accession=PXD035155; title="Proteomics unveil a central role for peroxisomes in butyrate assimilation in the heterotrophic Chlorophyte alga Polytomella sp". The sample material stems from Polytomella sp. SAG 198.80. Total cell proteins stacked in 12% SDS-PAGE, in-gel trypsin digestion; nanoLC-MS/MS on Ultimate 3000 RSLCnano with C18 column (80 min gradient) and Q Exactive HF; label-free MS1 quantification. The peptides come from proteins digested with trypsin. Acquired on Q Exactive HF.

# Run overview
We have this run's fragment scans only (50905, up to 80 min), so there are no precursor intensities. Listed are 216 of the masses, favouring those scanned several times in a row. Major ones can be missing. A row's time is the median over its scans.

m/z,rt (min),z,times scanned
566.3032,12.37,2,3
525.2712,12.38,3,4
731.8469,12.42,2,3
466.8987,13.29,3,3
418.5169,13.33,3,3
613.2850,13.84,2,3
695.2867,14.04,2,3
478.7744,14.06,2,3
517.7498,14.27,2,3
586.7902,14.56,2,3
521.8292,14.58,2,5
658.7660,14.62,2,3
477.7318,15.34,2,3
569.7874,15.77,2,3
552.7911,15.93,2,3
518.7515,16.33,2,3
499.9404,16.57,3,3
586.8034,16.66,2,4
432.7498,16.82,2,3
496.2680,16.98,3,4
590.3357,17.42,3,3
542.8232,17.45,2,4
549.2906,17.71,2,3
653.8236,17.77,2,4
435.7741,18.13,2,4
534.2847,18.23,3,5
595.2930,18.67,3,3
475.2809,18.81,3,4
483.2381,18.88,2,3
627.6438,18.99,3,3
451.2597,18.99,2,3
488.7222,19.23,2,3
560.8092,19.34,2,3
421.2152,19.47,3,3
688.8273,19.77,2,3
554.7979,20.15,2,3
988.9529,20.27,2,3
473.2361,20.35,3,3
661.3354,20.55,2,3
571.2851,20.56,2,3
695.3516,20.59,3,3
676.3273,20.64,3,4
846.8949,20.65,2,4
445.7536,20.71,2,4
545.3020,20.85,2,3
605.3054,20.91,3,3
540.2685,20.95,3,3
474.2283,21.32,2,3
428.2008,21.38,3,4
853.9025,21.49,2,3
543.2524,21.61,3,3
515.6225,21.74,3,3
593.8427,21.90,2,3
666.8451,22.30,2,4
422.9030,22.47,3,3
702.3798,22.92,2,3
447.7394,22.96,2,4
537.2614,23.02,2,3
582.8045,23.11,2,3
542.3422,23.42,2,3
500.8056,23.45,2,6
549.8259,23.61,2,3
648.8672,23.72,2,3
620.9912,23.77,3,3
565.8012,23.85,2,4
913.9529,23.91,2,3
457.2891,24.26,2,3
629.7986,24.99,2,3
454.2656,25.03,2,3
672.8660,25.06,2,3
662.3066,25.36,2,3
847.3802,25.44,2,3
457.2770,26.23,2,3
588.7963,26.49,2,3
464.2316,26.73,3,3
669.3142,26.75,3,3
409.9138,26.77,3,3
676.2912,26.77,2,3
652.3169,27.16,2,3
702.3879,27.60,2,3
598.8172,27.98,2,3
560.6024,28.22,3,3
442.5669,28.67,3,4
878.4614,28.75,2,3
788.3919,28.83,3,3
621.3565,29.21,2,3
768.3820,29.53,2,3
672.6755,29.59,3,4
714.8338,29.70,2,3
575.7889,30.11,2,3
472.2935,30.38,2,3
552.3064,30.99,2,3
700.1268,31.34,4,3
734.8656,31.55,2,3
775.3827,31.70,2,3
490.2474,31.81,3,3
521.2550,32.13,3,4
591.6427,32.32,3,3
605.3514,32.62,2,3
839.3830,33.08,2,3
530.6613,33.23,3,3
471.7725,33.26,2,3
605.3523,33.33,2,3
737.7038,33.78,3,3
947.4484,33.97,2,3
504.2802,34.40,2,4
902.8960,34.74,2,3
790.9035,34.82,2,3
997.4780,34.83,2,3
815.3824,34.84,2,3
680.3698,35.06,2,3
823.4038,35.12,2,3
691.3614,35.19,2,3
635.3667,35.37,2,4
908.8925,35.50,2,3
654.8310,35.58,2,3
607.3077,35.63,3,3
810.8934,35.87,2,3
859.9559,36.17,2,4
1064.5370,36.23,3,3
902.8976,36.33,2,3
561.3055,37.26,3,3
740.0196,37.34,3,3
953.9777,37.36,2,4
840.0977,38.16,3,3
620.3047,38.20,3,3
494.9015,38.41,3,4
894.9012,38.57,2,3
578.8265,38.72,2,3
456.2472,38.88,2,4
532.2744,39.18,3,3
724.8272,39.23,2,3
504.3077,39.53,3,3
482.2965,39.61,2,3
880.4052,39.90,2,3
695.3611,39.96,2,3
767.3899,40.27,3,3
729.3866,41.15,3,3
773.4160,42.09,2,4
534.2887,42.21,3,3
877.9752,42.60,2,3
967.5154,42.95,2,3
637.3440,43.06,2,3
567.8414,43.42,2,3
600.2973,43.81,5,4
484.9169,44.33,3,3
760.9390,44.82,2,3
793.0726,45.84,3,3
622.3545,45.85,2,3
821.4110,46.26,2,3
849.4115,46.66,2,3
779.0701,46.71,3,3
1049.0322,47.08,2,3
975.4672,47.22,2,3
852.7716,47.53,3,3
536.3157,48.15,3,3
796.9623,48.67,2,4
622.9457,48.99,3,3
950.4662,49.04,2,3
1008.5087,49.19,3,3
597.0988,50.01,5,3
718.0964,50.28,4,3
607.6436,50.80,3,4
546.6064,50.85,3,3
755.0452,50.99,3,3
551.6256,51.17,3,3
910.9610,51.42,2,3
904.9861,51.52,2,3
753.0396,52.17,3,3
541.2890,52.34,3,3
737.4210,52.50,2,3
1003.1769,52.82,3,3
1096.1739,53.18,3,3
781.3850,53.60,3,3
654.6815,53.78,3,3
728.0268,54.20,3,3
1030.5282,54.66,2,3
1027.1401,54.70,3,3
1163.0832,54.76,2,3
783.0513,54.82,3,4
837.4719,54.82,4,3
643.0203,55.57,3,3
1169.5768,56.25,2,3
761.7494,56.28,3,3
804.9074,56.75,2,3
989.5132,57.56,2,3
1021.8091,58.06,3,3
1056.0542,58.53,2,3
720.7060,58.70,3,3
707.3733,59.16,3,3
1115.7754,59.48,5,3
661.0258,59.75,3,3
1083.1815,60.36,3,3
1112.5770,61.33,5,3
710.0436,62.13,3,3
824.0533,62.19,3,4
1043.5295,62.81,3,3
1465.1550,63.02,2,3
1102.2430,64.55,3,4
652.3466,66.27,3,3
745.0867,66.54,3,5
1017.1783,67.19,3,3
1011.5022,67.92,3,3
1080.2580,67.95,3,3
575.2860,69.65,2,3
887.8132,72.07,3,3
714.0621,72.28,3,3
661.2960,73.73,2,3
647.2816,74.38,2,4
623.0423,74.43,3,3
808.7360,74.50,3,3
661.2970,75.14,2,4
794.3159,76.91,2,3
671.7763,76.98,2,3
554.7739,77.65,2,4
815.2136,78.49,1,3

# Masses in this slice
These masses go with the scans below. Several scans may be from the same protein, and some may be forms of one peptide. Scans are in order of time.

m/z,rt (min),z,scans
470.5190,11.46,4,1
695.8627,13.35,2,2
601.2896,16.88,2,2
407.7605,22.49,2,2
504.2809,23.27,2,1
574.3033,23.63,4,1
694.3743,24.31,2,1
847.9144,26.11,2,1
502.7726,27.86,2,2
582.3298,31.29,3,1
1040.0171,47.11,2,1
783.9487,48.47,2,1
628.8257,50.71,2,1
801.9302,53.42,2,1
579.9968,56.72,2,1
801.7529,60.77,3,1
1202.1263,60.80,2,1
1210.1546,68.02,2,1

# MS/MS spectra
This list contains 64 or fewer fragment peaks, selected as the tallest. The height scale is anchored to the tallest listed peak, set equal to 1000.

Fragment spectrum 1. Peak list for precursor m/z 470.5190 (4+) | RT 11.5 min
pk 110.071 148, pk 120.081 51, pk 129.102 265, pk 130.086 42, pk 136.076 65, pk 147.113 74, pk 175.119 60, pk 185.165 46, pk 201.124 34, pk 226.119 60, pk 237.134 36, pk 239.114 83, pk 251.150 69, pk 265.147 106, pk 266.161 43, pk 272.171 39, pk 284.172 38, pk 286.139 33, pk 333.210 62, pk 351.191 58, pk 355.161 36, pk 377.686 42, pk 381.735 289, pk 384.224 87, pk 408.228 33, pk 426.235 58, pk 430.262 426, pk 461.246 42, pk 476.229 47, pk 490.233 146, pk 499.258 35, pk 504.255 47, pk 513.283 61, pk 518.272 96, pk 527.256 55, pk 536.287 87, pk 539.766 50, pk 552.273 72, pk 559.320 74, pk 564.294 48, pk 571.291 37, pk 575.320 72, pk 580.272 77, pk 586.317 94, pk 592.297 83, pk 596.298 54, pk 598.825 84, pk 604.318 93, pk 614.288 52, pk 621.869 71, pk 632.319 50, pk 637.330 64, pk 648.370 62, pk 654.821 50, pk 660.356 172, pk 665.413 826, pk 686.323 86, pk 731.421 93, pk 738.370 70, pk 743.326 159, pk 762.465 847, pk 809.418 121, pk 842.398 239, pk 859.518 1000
Proposed peptides:
1) GDIIHTPSAKPPPARPPK, 0.90
Annotation:
| m/z | ion |
|---|---|
| 110.071 | H immonium |
| 129.102 | y1-H2O |
| 130.086 | y1-NH3 |
| 147.113 | y1 |
| 239.114 | HT internal |
| 251.150 | IH internal |
| 286.139 | b3 |
| 333.210 | y6(2+) |
| 381.735 | y7(2+) |
| 384.224 | PSAK internal |
| 430.262 | y8(2+) |
| 518.272 | b5-H2O |
| 536.287 | b5 |
| 598.825 | b12-H2O(2+) |
| 621.869 | y12(2+) |
| 637.330 | b6 |
| 665.413 | y6 |
| 762.465 | y7 |
| 859.518 | y8 |

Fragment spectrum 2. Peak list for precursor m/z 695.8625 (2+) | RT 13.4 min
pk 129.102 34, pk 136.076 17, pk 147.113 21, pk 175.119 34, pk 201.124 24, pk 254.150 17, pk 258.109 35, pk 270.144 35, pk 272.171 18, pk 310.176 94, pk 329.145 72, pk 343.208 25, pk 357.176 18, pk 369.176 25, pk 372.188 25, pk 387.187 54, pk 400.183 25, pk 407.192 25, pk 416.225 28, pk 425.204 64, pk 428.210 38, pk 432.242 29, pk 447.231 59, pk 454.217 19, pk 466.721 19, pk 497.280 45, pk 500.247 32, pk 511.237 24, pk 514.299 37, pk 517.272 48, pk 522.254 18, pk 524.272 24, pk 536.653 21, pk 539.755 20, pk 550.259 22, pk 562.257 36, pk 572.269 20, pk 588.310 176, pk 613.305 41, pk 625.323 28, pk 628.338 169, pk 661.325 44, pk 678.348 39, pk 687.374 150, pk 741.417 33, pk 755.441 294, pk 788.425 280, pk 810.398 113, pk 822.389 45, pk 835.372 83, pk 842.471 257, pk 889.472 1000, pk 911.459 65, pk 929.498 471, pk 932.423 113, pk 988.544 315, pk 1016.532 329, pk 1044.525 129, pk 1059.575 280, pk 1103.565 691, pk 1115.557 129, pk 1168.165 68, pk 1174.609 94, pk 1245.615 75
Proposed peptides:
1) SSISSSSPTTIAPR, 0.99
Annotation:
| m/z | ion |
|---|---|
| 175.119 | y1 |
| 270.144 | b3-H2O |
| 272.171 | y2 |
| 343.208 | y3 |
| 357.176 | b4-H2O |
| 387.187 | SPTT internal |
| 755.441 | y7 |
| 842.471 | y8 |
| 929.498 | y9 |
| 1016.532 | y10 |
| 1103.565 | y11 |

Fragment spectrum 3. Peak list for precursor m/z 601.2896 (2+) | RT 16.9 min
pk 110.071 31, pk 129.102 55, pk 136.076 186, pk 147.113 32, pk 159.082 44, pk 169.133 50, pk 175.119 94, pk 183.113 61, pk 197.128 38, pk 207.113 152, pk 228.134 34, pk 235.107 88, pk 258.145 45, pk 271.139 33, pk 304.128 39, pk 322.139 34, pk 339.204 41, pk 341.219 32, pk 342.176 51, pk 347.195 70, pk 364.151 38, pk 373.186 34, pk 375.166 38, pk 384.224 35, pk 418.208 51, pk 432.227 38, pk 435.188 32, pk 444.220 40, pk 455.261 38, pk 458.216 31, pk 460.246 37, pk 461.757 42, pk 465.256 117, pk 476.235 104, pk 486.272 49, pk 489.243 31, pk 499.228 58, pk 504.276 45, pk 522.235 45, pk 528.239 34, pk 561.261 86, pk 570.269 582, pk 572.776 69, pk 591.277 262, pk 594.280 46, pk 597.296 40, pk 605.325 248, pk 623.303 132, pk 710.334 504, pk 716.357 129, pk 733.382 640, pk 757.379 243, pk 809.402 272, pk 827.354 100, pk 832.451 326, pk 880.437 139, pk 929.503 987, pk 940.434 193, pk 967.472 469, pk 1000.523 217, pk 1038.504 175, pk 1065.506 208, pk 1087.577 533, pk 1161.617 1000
Proposed peptides:
1) YASAVSFEAEK, 0.99
Annotation:
| m/z | ion |
|---|---|
| 129.102 | y1-H2O |
| 136.076 | Y immonium |
| 147.113 | y1 |
| 207.113 | a2 |
| 235.107 | b2 |
| 258.145 | y2-H2O |
| 304.128 | b3-H2O |
| 322.139 | b3 |
| 347.195 | y3 |
| 364.151 | SFE internal |
| 375.166 | b4-H2O |
| 435.188 | SFEA internal |
| 476.235 | y4 |
| 561.261 | b6-H2O |
| 623.303 | y5 |
| 710.334 | y6 |
| 809.402 | y7 |
| 880.437 | y8 |
| 967.472 | y9 |
| 1038.504 | y10 |
Apparently also in the isolation window: ISAPVQTSLER (2+, m/z 600.83): y1 175.119, y4 504.276, y5 605.325, y6 733.382, y7 832.451, y8 929.503, y10 1087.577

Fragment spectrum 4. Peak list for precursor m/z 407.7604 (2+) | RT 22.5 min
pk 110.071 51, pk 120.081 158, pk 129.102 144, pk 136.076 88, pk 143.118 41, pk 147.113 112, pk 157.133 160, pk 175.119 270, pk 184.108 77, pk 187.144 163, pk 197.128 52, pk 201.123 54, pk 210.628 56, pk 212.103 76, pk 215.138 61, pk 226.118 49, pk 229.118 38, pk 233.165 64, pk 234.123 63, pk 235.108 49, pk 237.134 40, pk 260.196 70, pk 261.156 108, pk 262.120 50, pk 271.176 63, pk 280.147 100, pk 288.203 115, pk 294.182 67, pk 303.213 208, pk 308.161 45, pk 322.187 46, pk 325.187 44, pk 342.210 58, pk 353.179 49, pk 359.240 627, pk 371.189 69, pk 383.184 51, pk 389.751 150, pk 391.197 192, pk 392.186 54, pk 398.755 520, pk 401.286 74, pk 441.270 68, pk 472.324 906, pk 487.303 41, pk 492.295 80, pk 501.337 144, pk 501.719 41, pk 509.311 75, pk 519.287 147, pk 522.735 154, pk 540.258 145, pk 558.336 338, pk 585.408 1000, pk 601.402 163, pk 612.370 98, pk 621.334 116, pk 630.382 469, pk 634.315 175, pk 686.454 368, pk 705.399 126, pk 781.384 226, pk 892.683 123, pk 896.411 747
Proposed peptides:
1) QTLLAIR, 0.99
Annotation:
| m/z | ion |
|---|---|
| 175.119 | y1 |
| 212.103 | b2-H2O |
| 271.176 | y2-NH3 |
| 288.203 | y2 |
| 325.187 | b3-H2O |
| 342.210 | y3-NH3 |
| 359.240 | y3 |
| 398.755 | precursor-H2O(2+) |
| 472.324 | y4 |
| 509.311 | b5-H2O |
| 585.408 | y5 |
| 686.454 | y6 |

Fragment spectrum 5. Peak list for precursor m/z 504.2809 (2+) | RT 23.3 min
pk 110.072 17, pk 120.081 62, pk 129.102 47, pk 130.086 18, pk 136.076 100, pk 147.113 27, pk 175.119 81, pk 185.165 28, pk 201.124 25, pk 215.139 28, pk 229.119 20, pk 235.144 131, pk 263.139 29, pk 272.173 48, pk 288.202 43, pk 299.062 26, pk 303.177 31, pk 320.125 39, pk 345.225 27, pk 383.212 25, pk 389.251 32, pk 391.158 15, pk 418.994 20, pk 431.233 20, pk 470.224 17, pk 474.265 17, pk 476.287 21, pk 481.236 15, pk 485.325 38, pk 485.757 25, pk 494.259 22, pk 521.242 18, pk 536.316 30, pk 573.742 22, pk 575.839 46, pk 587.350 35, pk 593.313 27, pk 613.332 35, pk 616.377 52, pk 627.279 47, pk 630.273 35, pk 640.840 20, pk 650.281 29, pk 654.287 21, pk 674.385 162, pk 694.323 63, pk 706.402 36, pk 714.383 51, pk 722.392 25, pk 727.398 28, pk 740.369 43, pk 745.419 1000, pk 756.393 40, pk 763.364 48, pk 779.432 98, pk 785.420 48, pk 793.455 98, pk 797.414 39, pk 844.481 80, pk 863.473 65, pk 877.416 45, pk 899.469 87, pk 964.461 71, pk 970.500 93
Proposed peptides:
1) YVASLEGLR, 0.99
Annotation:
| m/z | ion |
|---|---|
| 136.076 | Y immonium |
| 175.119 | y1 |
| 201.124 | SL internal |
| 235.144 | a2 |
| 263.139 | b2 |
| 288.202 | y2 |
| 345.225 | y3 |
| 474.265 | y4 |
| 587.350 | y5 |
| 674.385 | y6 |
| 727.398 | y7-H2O |
| 745.419 | y7 |
| 844.481 | y8 |

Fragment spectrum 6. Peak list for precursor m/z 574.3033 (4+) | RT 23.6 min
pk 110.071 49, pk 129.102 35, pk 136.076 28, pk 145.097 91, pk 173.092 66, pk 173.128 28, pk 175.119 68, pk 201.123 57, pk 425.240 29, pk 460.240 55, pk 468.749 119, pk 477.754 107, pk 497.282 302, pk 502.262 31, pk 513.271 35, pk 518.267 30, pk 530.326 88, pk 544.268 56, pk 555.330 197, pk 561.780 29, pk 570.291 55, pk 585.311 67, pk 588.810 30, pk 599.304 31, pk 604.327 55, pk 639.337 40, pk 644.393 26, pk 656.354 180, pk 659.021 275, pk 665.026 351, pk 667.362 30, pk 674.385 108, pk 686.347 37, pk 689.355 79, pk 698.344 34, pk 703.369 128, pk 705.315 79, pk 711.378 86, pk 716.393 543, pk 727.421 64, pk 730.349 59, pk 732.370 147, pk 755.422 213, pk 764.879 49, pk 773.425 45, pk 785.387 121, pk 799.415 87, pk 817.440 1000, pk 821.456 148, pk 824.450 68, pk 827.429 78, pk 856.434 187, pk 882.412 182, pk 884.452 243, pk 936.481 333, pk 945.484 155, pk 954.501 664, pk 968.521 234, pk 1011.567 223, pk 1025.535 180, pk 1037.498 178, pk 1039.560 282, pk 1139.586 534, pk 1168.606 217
Proposed peptides:
1) TAEPRPYAAVVNAHTGEILER, 0.90
Annotation:
| m/z | ion |
|---|---|
| 110.071 | H immonium |
| 136.076 | Y immonium |
| 145.097 | a2 |
| 173.092 | b2 |
| 175.119 | y1 |
| 468.749 | y8-H2O(2+) |
| 477.754 | y8(2+) |
| 502.262 | PYAAV internal |
| 513.271 | y9(2+) |
| 530.326 | y4 |
| 561.780 | y10-NH3(2+) |
| 570.291 | y10(2+) |
| 585.311 | PRPYA internal |
| 656.354 | PRPYAA internal |
| 665.026 | y18(3+) |
| 716.393 | y6 |
| 817.440 | y7 |
| 936.481 | y8-H2O |
| 954.501 | y8 |
| 1025.535 | y9 |
| 1139.586 | y10 |

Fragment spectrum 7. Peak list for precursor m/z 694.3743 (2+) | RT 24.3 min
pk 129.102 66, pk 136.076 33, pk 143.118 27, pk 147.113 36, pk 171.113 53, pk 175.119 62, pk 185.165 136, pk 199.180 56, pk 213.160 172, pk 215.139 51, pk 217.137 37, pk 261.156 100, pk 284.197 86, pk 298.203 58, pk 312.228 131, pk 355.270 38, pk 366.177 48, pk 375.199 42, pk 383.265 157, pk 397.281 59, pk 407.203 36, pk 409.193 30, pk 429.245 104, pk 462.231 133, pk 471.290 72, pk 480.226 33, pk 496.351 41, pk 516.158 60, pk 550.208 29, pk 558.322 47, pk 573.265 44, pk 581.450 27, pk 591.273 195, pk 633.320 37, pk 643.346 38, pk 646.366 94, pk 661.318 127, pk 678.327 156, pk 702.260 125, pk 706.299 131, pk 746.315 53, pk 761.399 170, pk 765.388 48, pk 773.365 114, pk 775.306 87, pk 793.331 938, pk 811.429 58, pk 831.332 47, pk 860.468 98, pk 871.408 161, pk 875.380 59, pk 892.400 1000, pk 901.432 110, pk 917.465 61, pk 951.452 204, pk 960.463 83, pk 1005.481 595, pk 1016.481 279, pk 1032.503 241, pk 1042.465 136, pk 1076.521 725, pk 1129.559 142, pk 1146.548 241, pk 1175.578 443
Proposed peptides:
1) LVVALVSDESNNK, 0.99
Annotation:
| m/z | ion |
|---|---|
| 129.102 | y1-H2O |
| 143.118 | VA-CO internal |
| 147.113 | y1 |
| 171.113 | VA internal |
| 185.165 | a2 |
| 213.160 | b2 |
| 261.156 | y2 |
| 284.197 | VAL internal |
| 312.228 | b3 |
| 355.270 | a4 |
| 375.199 | y3 |
| 383.265 | b4 |
| 462.231 | y4 |
| 496.351 | b5 |
| 573.265 | y5-H2O |
| 591.273 | y5 |
| 706.299 | y6 |
| 793.331 | y7 |
| 875.380 | y8-NH3 |
| 892.400 | y8 |
| 1005.481 | y9 |
| 1076.521 | y10 |
| 1175.578 | y11 |

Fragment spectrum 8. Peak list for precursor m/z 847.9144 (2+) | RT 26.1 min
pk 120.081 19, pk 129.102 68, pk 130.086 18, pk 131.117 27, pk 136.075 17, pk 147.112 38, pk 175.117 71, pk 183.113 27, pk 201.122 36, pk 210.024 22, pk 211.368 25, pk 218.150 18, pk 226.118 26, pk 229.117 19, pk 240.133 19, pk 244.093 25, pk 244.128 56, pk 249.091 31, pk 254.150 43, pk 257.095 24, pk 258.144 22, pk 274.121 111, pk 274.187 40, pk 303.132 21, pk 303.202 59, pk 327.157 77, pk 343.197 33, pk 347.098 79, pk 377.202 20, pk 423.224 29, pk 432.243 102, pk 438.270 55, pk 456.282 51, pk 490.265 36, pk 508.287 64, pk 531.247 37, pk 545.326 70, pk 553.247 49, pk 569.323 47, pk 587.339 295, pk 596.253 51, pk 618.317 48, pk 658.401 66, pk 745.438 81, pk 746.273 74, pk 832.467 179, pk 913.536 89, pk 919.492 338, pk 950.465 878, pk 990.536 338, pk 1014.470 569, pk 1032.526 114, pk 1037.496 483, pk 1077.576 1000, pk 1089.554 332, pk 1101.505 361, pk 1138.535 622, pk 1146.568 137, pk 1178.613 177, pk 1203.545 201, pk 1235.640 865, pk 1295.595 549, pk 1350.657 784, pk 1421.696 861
Proposed peptides:
1) IC[Carbamidomethyl]ADGTSASSSLLEGVK, 0.99
Annotation:
| m/z | ion |
|---|---|
| 129.102 | y1-H2O |
| 130.086 | y1-NH3 |
| 147.112 | y1 |
| 183.113 | SL-H2O internal |
| 201.122 | SL internal |
| 274.121 | b2 |
| 303.202 | y3 |
| 347.098 | C[Carbamidomethyl]AD internal |
| 432.243 | y4 |
| 545.326 | y5 |
| 618.317 | y13(2+) |
| 658.401 | y6 |
| 745.438 | y7 |
| 832.467 | y8 |
| 919.492 | y9 |
| 990.536 | y10 |
| 1077.576 | y11 |
| 1178.613 | y12 |
| 1235.640 | y13 |
| 1350.657 | y14 |
| 1421.696 | y15 |

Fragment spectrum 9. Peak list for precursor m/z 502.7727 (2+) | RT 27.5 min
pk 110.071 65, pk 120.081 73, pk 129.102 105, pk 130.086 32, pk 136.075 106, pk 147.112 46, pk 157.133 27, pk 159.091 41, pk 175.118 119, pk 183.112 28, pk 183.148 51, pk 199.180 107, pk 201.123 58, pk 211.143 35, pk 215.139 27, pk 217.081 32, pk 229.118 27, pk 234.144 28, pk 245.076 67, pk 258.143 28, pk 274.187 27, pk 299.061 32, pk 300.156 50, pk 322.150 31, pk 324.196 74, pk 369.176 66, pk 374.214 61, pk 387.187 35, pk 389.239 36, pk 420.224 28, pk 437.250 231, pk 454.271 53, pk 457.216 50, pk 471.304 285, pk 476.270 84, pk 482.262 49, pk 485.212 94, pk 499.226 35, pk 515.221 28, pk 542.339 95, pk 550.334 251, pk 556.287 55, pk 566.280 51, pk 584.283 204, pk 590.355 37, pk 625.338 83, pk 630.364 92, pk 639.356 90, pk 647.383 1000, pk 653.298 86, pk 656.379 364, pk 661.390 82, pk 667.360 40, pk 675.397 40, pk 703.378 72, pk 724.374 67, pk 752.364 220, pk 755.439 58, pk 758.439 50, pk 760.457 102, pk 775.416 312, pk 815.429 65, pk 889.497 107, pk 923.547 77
Proposed peptides:
1) EDLPLYVR, 0.99
Annotation:
| m/z | ion |
|---|---|
| 136.075 | Y immonium |
| 175.118 | y1 |
| 217.081 | a2 |
| 245.076 | b2 |
| 274.187 | y2 |
| 324.196 | y5(2+) |
| 420.224 | y3-NH3 |
| 437.250 | y3 |
| 550.334 | y4 |
| 630.364 | y5-NH3 |
| 647.383 | y5 |

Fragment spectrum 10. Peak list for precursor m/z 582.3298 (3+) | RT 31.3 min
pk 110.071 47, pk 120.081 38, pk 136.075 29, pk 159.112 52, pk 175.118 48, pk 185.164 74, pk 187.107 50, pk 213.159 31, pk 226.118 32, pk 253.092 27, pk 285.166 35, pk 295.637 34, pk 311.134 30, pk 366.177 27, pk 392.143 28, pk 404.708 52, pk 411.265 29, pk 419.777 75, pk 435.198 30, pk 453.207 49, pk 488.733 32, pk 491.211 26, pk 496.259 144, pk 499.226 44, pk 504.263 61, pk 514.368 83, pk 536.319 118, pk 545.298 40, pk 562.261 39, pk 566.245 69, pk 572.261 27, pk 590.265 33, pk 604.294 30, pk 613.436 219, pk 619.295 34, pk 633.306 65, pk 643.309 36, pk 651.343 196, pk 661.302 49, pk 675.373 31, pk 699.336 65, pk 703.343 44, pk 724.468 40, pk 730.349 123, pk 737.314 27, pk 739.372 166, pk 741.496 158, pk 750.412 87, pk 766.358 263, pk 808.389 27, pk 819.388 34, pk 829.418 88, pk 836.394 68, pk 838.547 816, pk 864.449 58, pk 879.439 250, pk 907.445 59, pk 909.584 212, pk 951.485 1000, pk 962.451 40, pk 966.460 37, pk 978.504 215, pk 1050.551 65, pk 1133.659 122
Proposed peptides:
1) VFHDISHAPQVLLLR, 0.99
Annotation:
| m/z | ion |
|---|---|
| 110.071 | H immonium |
| 120.081 | F immonium |
| 175.118 | y1 |
| 366.177 | HDI internal |
| 411.265 | y7-NH3(2+) |
| 419.777 | y7(2+) |
| 453.207 | HDIS internal |
| 499.226 | b4 |
| 514.368 | y4 |
| 613.436 | y5 |
| 699.336 | b6 |
| 724.468 | y6-NH3 |
| 741.496 | y6 |
| 836.394 | b7 |
| 838.547 | y7 |
| 879.439 | a8 |
| 907.445 | b8 |
| 909.584 | y8 |

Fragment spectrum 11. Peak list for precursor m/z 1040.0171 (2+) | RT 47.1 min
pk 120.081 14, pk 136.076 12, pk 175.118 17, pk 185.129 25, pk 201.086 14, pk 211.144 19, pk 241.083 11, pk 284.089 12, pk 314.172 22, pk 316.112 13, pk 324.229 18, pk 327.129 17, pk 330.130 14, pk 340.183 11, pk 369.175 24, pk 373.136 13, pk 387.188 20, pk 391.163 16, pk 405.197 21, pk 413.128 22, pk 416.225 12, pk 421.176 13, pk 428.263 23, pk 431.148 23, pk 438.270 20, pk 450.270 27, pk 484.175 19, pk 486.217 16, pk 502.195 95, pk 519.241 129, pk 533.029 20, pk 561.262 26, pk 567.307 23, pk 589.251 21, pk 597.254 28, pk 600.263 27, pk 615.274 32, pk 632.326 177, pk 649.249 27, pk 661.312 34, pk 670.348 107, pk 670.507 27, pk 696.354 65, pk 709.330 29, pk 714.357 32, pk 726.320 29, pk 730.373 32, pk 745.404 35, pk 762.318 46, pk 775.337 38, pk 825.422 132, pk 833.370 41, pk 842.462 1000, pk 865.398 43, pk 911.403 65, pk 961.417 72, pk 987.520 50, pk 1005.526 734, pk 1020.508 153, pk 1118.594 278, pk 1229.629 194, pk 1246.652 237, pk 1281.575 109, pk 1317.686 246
Proposed peptides:
1) IAEEGDFAQIYPLLNEEK, 0.99
Annotation:
| m/z | ion |
|---|---|
| 120.081 | F immonium |
| 136.076 | Y immonium |
| 185.129 | b2 |
| 201.086 | AE internal |
| 211.144 | PL internal |
| 314.172 | b3 |
| 316.112 | EEG internal |
| 324.229 | PLL internal |
| 330.130 | AEE internal |
| 373.136 | NEE internal |
| 387.188 | y3-H2O |
| 391.163 | GDFA internal |
| 405.197 | y3 |
| 438.270 | PLLN internal |
| 486.217 | LNEE internal |
| 519.241 | y4 |
| 597.254 | b6-H2O |
| 615.274 | b6 |
| 632.326 | y5 |
| 696.354 | PLLNEE internal |
| 745.404 | y6 |
| 762.318 | b7 |
| 825.422 | y7-NH3 |
| 833.370 | b8 |
| 842.462 | y7 |
| 961.417 | b9 |
| 987.520 | y8-H2O |
| 1005.526 | y8 |
| 1118.594 | y9 |
| 1229.629 | y10-NH3 |
| 1246.652 | y10 |
| 1317.686 | y11 |

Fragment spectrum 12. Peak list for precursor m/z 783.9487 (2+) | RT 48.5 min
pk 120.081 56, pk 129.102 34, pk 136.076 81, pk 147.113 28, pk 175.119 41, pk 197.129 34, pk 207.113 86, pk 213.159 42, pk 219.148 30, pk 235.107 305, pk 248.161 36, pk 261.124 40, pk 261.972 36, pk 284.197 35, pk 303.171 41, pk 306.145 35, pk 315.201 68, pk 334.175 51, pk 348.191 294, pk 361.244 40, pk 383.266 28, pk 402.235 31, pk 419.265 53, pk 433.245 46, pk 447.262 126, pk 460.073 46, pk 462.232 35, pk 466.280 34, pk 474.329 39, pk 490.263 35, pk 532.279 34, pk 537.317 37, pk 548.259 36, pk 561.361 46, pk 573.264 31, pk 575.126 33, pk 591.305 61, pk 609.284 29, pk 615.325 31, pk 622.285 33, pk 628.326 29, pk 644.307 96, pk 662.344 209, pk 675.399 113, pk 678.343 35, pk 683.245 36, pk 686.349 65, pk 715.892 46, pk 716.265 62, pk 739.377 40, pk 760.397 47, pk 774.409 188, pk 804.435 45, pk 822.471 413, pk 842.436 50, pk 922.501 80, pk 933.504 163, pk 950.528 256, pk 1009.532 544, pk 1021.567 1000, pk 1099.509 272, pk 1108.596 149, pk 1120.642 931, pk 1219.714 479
Proposed peptides:
1) YAIVVAQFNSLITK, 0.99
Annotation:
| m/z | ion |
|---|---|
| 120.081 | F immonium |
| 129.102 | y1-H2O |
| 136.076 | Y immonium |
| 147.113 | y1 |
| 207.113 | a2 |
| 213.159 | IV internal |
| 235.107 | b2 |
| 248.161 | y2 |
| 284.197 | AIV internal |
| 348.191 | b3 |
| 361.244 | y3 |
| 383.266 | AIVV internal |
| 419.265 | a4 |
| 447.262 | b4 |
| 462.232 | FNSL internal |
| 474.329 | y4 |
| 561.361 | y5 |
| 675.399 | y6 |
| 822.471 | y7 |
| 933.504 | y8-NH3 |
| 950.528 | y8 |
| 1021.567 | y9 |
| 1120.642 | y10 |
| 1219.714 | y11 |

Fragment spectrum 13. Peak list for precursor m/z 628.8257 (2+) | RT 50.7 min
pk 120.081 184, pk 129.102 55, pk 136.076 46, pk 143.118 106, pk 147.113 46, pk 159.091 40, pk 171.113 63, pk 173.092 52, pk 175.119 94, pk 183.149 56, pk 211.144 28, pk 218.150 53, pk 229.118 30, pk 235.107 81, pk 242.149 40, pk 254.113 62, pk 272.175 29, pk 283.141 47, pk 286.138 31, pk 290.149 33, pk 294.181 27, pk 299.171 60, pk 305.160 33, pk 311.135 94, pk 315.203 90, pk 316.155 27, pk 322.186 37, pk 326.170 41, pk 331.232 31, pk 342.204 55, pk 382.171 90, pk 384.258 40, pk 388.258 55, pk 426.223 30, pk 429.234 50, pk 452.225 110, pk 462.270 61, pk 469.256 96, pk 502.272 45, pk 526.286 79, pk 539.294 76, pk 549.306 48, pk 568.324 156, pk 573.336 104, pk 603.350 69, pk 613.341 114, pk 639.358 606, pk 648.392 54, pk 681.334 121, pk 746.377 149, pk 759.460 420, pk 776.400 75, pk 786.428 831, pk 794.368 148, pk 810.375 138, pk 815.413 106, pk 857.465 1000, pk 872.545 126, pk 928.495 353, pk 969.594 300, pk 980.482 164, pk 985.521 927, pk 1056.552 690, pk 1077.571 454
Proposed peptides:
1) EAAGAAFAVFFR, 0.99
Annotation:
| m/z | ion |
|---|---|
| 120.081 | F immonium |
| 143.118 | AV-CO internal |
| 171.113 | AV internal |
| 173.092 | a2 |
| 175.119 | y1 |
| 254.113 | b3-H2O |
| 290.149 | AAF internal |
| 305.160 | y2-NH3 |
| 311.135 | b4-H2O |
| 322.186 | y2 |
| 382.171 | b5-H2O |
| 429.234 | y7(2+) |
| 452.225 | y3-NH3 |
| 469.256 | y3 |
| 568.324 | y4 |
| 639.358 | y5 |
| 786.428 | y6 |
| 857.465 | y7 |
| 928.495 | y8 |
| 985.521 | y9 |
| 1056.552 | y10 |

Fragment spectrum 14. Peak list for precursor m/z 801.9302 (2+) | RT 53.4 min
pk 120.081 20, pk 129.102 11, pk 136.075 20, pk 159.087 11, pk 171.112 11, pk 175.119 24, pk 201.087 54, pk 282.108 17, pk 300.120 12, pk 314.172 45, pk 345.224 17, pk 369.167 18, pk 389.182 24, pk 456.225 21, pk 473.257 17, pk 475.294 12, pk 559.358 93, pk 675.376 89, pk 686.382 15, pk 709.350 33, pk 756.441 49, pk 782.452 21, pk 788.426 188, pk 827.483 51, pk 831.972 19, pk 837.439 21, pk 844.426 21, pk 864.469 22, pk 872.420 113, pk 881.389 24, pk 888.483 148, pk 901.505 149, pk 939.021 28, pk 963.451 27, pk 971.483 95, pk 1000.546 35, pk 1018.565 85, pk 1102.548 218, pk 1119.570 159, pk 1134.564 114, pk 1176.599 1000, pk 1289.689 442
Proposed peptides:
1) AEILGW[Dioxidation]INDTLGLR, 0.90
Annotation:
| m/z | ion |
|---|---|
| 171.112 | LG internal |
| 175.119 | y1 |
| 201.087 | b2 |
| 314.172 | b3 |
| 345.224 | y3 |
| 389.182 | LGW[Dioxidation] internal |
| 559.358 | y5 |
| 788.426 | y7 |
| 901.505 | y8 |
| 1102.548 | y9-NH3 |
| 1119.570 | y9 |
| 1176.599 | y10 |
| 1289.689 | y11 |

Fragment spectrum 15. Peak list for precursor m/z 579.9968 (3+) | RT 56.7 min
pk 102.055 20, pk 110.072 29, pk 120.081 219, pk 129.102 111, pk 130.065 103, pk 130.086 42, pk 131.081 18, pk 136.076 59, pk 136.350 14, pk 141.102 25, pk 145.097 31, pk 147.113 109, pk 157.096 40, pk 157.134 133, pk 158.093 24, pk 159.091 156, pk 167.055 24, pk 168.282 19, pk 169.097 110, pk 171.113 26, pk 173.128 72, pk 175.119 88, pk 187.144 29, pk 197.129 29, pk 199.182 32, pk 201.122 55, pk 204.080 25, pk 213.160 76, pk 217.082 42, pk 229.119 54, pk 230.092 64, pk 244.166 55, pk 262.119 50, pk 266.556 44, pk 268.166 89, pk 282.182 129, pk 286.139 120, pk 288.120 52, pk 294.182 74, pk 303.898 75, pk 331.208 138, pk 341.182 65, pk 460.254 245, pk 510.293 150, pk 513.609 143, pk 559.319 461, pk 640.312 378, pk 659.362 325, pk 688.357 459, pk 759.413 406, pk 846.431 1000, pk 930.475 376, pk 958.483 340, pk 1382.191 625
Proposed peptides:
1) VLPAILDGLSAEVEGVR, 0.99
Annotation:
| m/z | ion |
|---|---|
| 102.055 | E immonium |
| 158.093 | y1-NH3 |
| 175.119 | y1 |
| 213.160 | b2 |
| 282.182 | LPA internal |
| 286.139 | LDG internal |
| 288.120 | SAE internal |
| 331.208 | y3 |
| 460.254 | y4 |
| 510.293 | PAILD internal |
| 559.319 | y5 |
| 688.357 | y6 |
| 846.431 | y8 |

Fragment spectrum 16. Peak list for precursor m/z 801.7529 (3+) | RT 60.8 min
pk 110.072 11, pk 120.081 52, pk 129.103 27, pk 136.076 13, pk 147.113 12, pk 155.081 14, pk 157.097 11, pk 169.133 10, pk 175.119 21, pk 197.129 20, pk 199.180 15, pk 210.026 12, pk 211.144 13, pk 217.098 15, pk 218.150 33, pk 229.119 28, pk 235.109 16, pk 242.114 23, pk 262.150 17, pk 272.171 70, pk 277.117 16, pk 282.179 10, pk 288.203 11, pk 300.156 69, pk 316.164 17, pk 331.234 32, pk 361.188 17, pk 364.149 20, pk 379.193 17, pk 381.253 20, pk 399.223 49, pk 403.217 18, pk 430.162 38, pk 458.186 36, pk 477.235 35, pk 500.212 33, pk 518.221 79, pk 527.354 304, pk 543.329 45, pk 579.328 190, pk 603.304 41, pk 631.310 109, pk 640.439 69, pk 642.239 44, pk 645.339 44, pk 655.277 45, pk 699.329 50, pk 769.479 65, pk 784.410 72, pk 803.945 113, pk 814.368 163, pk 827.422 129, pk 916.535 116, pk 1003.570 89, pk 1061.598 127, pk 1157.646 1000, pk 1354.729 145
Proposed peptides:
1) GVAENDIDVFSVPGSFELPVIAK, 0.99
Annotation:
| m/z | ion |
|---|---|
| 120.081 | F immonium |
| 129.103 | a2 |
| 147.113 | y1 |
| 155.081 | PG internal |
| 157.097 | b2 |
| 169.133 | VP-CO internal |
| 197.129 | VP internal |
| 211.144 | LP internal |
| 217.098 | FS-H2O internal |
| 218.150 | y2 |
| 229.119 | DI internal |
| 235.109 | FS internal |
| 242.114 | PGS internal |
| 277.117 | FE internal |
| 300.156 | VAE internal |
| 331.234 | y3 |
| 364.149 | SFE internal |
| 458.186 | NDID internal |
| 477.235 | SFEL internal |
| 518.221 | PGSFE internal |
| 527.354 | y5 |
| 579.328 | y11(2+) |
| 631.310 | PGSFEL internal |
| 640.439 | y6 |
| 699.329 | b7 |
| 769.479 | y7 |
| 814.368 | b8 |
| 916.535 | y8 |
| 1003.570 | y9 |
| 1157.646 | y11 |

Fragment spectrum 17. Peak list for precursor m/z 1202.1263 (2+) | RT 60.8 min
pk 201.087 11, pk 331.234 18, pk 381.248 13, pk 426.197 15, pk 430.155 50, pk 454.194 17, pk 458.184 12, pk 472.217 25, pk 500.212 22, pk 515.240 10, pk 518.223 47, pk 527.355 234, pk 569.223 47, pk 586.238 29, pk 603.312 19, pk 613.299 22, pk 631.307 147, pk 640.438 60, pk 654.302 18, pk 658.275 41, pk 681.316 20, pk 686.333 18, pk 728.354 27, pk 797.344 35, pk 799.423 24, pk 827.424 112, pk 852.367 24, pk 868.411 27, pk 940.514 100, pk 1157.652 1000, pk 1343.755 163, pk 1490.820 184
Same neutral mass as scan 16, at another charge and at about the same time. The peaks in common include that scan's y3, y5, y6 and y11.
Proposed peptides:
1) GVAENDIDVFSVPGSFELPVIAK, 0.90
Annotation:
| m/z | ion |
|---|---|
| 201.087 | AE internal |
| 331.234 | y3 |
| 381.248 | PVIA internal |
| 430.155 | AEND internal |
| 454.194 | b5-NH3 |
| 458.184 | NDID internal |
| 518.223 | PGSFE internal |
| 527.355 | y5 |
| 569.223 | b6-NH3 |
| 586.238 | b6 |
| 631.307 | PGSFEL internal |
| 640.438 | y6 |
| 681.316 | b7-H2O |
| 1157.652 | y11 |
| 1343.755 | y13 |
| 1490.820 | y14 |

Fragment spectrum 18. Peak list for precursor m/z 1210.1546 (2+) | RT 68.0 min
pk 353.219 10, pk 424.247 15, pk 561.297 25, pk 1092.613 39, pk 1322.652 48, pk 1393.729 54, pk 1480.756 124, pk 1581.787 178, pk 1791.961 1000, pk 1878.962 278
Proposed peptides:
1) VASVALSPITSATESFLAILSADR, 0.90
Annotation:
| m/z | ion |
|---|---|
| 561.297 | y5 |
| 1092.613 | y10 |
| 1393.729 | y13 |
| 1480.756 | y14 |
| 1581.787 | y15 |
| 1791.961 | y17 |
| 1878.962 | y18 |

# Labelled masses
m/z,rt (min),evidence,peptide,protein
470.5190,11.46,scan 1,GDIIHTPSAKPPPARPPK,Probable methylthioribulose-1-phosphate dehydratase (A0A7S0YHE9)
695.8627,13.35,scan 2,SSISSSSPTTIAPR,Uncharacterized protein (A0A6U0YMX1)
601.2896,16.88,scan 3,YASAVSFEAEK,Uncharacterized protein (A0A7S0YDV1)
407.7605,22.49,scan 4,QTLLAIR,Stalled ribosome sensor GCN1-like HEAT repeats region domain-containing protein (A0A7S0YBW0)
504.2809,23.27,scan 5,YVASLEGLR,Stalled ribosome sensor GCN1-like HEAT repeats region domain-containing protein (A0A7S0YBW0)
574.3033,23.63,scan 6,TAEPRPYAAVVNAHTGEILER,ER membrane protein complex subunit 1 (A0A7S0YEE3)
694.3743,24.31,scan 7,LVVALVSDESNNK,ER membrane protein complex subunit 1 (A0A7S0YEE3)
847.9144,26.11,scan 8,IC[Carbamidomethyl]ADGTSASSSLLEGVK,Probable methylthioribulose-1-phosphate dehydratase (A0A7S0YHE9)
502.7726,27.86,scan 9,EDLPLYVR,Stalled ribosome sensor GCN1-like HEAT repeats region domain-containing protein (A0A7S0YBW0)
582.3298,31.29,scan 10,VFHDISHAPQVLLLR,ER membrane protein complex subunit 1 (A0A7S0YEE3)
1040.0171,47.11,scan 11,IAEEGDFAQIYPLLNEEK,ER membrane protein complex subunit 1 (A0A7S0YEE3)
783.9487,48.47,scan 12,YAIVVAQFNSLITK,"6,7-dimethyl-8-ribityllumazine synthase (A0A7S0UNH1)"
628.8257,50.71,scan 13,EAAGAAFAVFFR,Stalled ribosome sensor GCN1-like HEAT repeats region domain-containing protein (A0A7S0YBW0)
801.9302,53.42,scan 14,AEILGW[Dioxidation]INDTLGLR,Uncharacterized protein (A0A6U0YMX1)
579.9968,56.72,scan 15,VLPAILDGLSAEVEGVR,Stalled ribosome sensor GCN1-like HEAT repeats region domain-containing protein (A0A7S0YBW0)
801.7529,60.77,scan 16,GVAENDIDVFSVPGSFELPVIAK,"6,7-dimethyl-8-ribityllumazine synthase (A0A7S0UNH1)"
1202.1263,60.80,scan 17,GVAENDIDVFSVPGSFELPVIAK,"6,7-dimethyl-8-ribityllumazine synthase (A0A7S0UNH1)"
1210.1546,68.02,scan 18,VASVALSPITSATESFLAILSADR,ER membrane protein complex subunit 1 (A0A7S0YEE3)

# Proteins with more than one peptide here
- Scans 1 and 8: 2 peptides of Probable methylthioribulose-1-phosphate dehydratase (PPAR00522_LOCUS7023, A0A7S0YHE9, Polytomella parva). These scans cover residues 64-81 and 252-268 of its 548 residues.
- Scans 2 and 14: 2 peptides of Uncharacterized protein (PPAR00522_LOCUS19758, A0A6U0YMX1, Polytomella parva). These scans cover residues 40-53 and 177-190 of its 288 residues.
- Scans 4, 5, 9, 13 and 15: 5 peptides of Stalled ribosome sensor GCN1-like HEAT repeats region domain-containing protein (PPAR00522_LOCUS4136, A0A7S0YBW0, Polytomella parva). These scans cover residues 100-116, 345-356, 380-388, 652-659 and 1065-1071 of its 1078 residues.
- Scans 6, 7, 10, 11 and 18: 5 peptides of ER membrane protein complex subunit 1 (PPAR00522_LOCUS2345, A0A7S0YEE3, Polytomella parva). These scans cover residues 113-130, 203-226, 507-519 and 554-589 of its 1042 residues.
- Scans 12, 16 and 17: 2 peptides of 6,7-dimethyl-8-ribityllumazine synthase (PPAR00522_LOCUS1237, A0A7S0UNH1, Polytomella parva). These scans cover residues 79-92 and 106-128 of its 220 residues.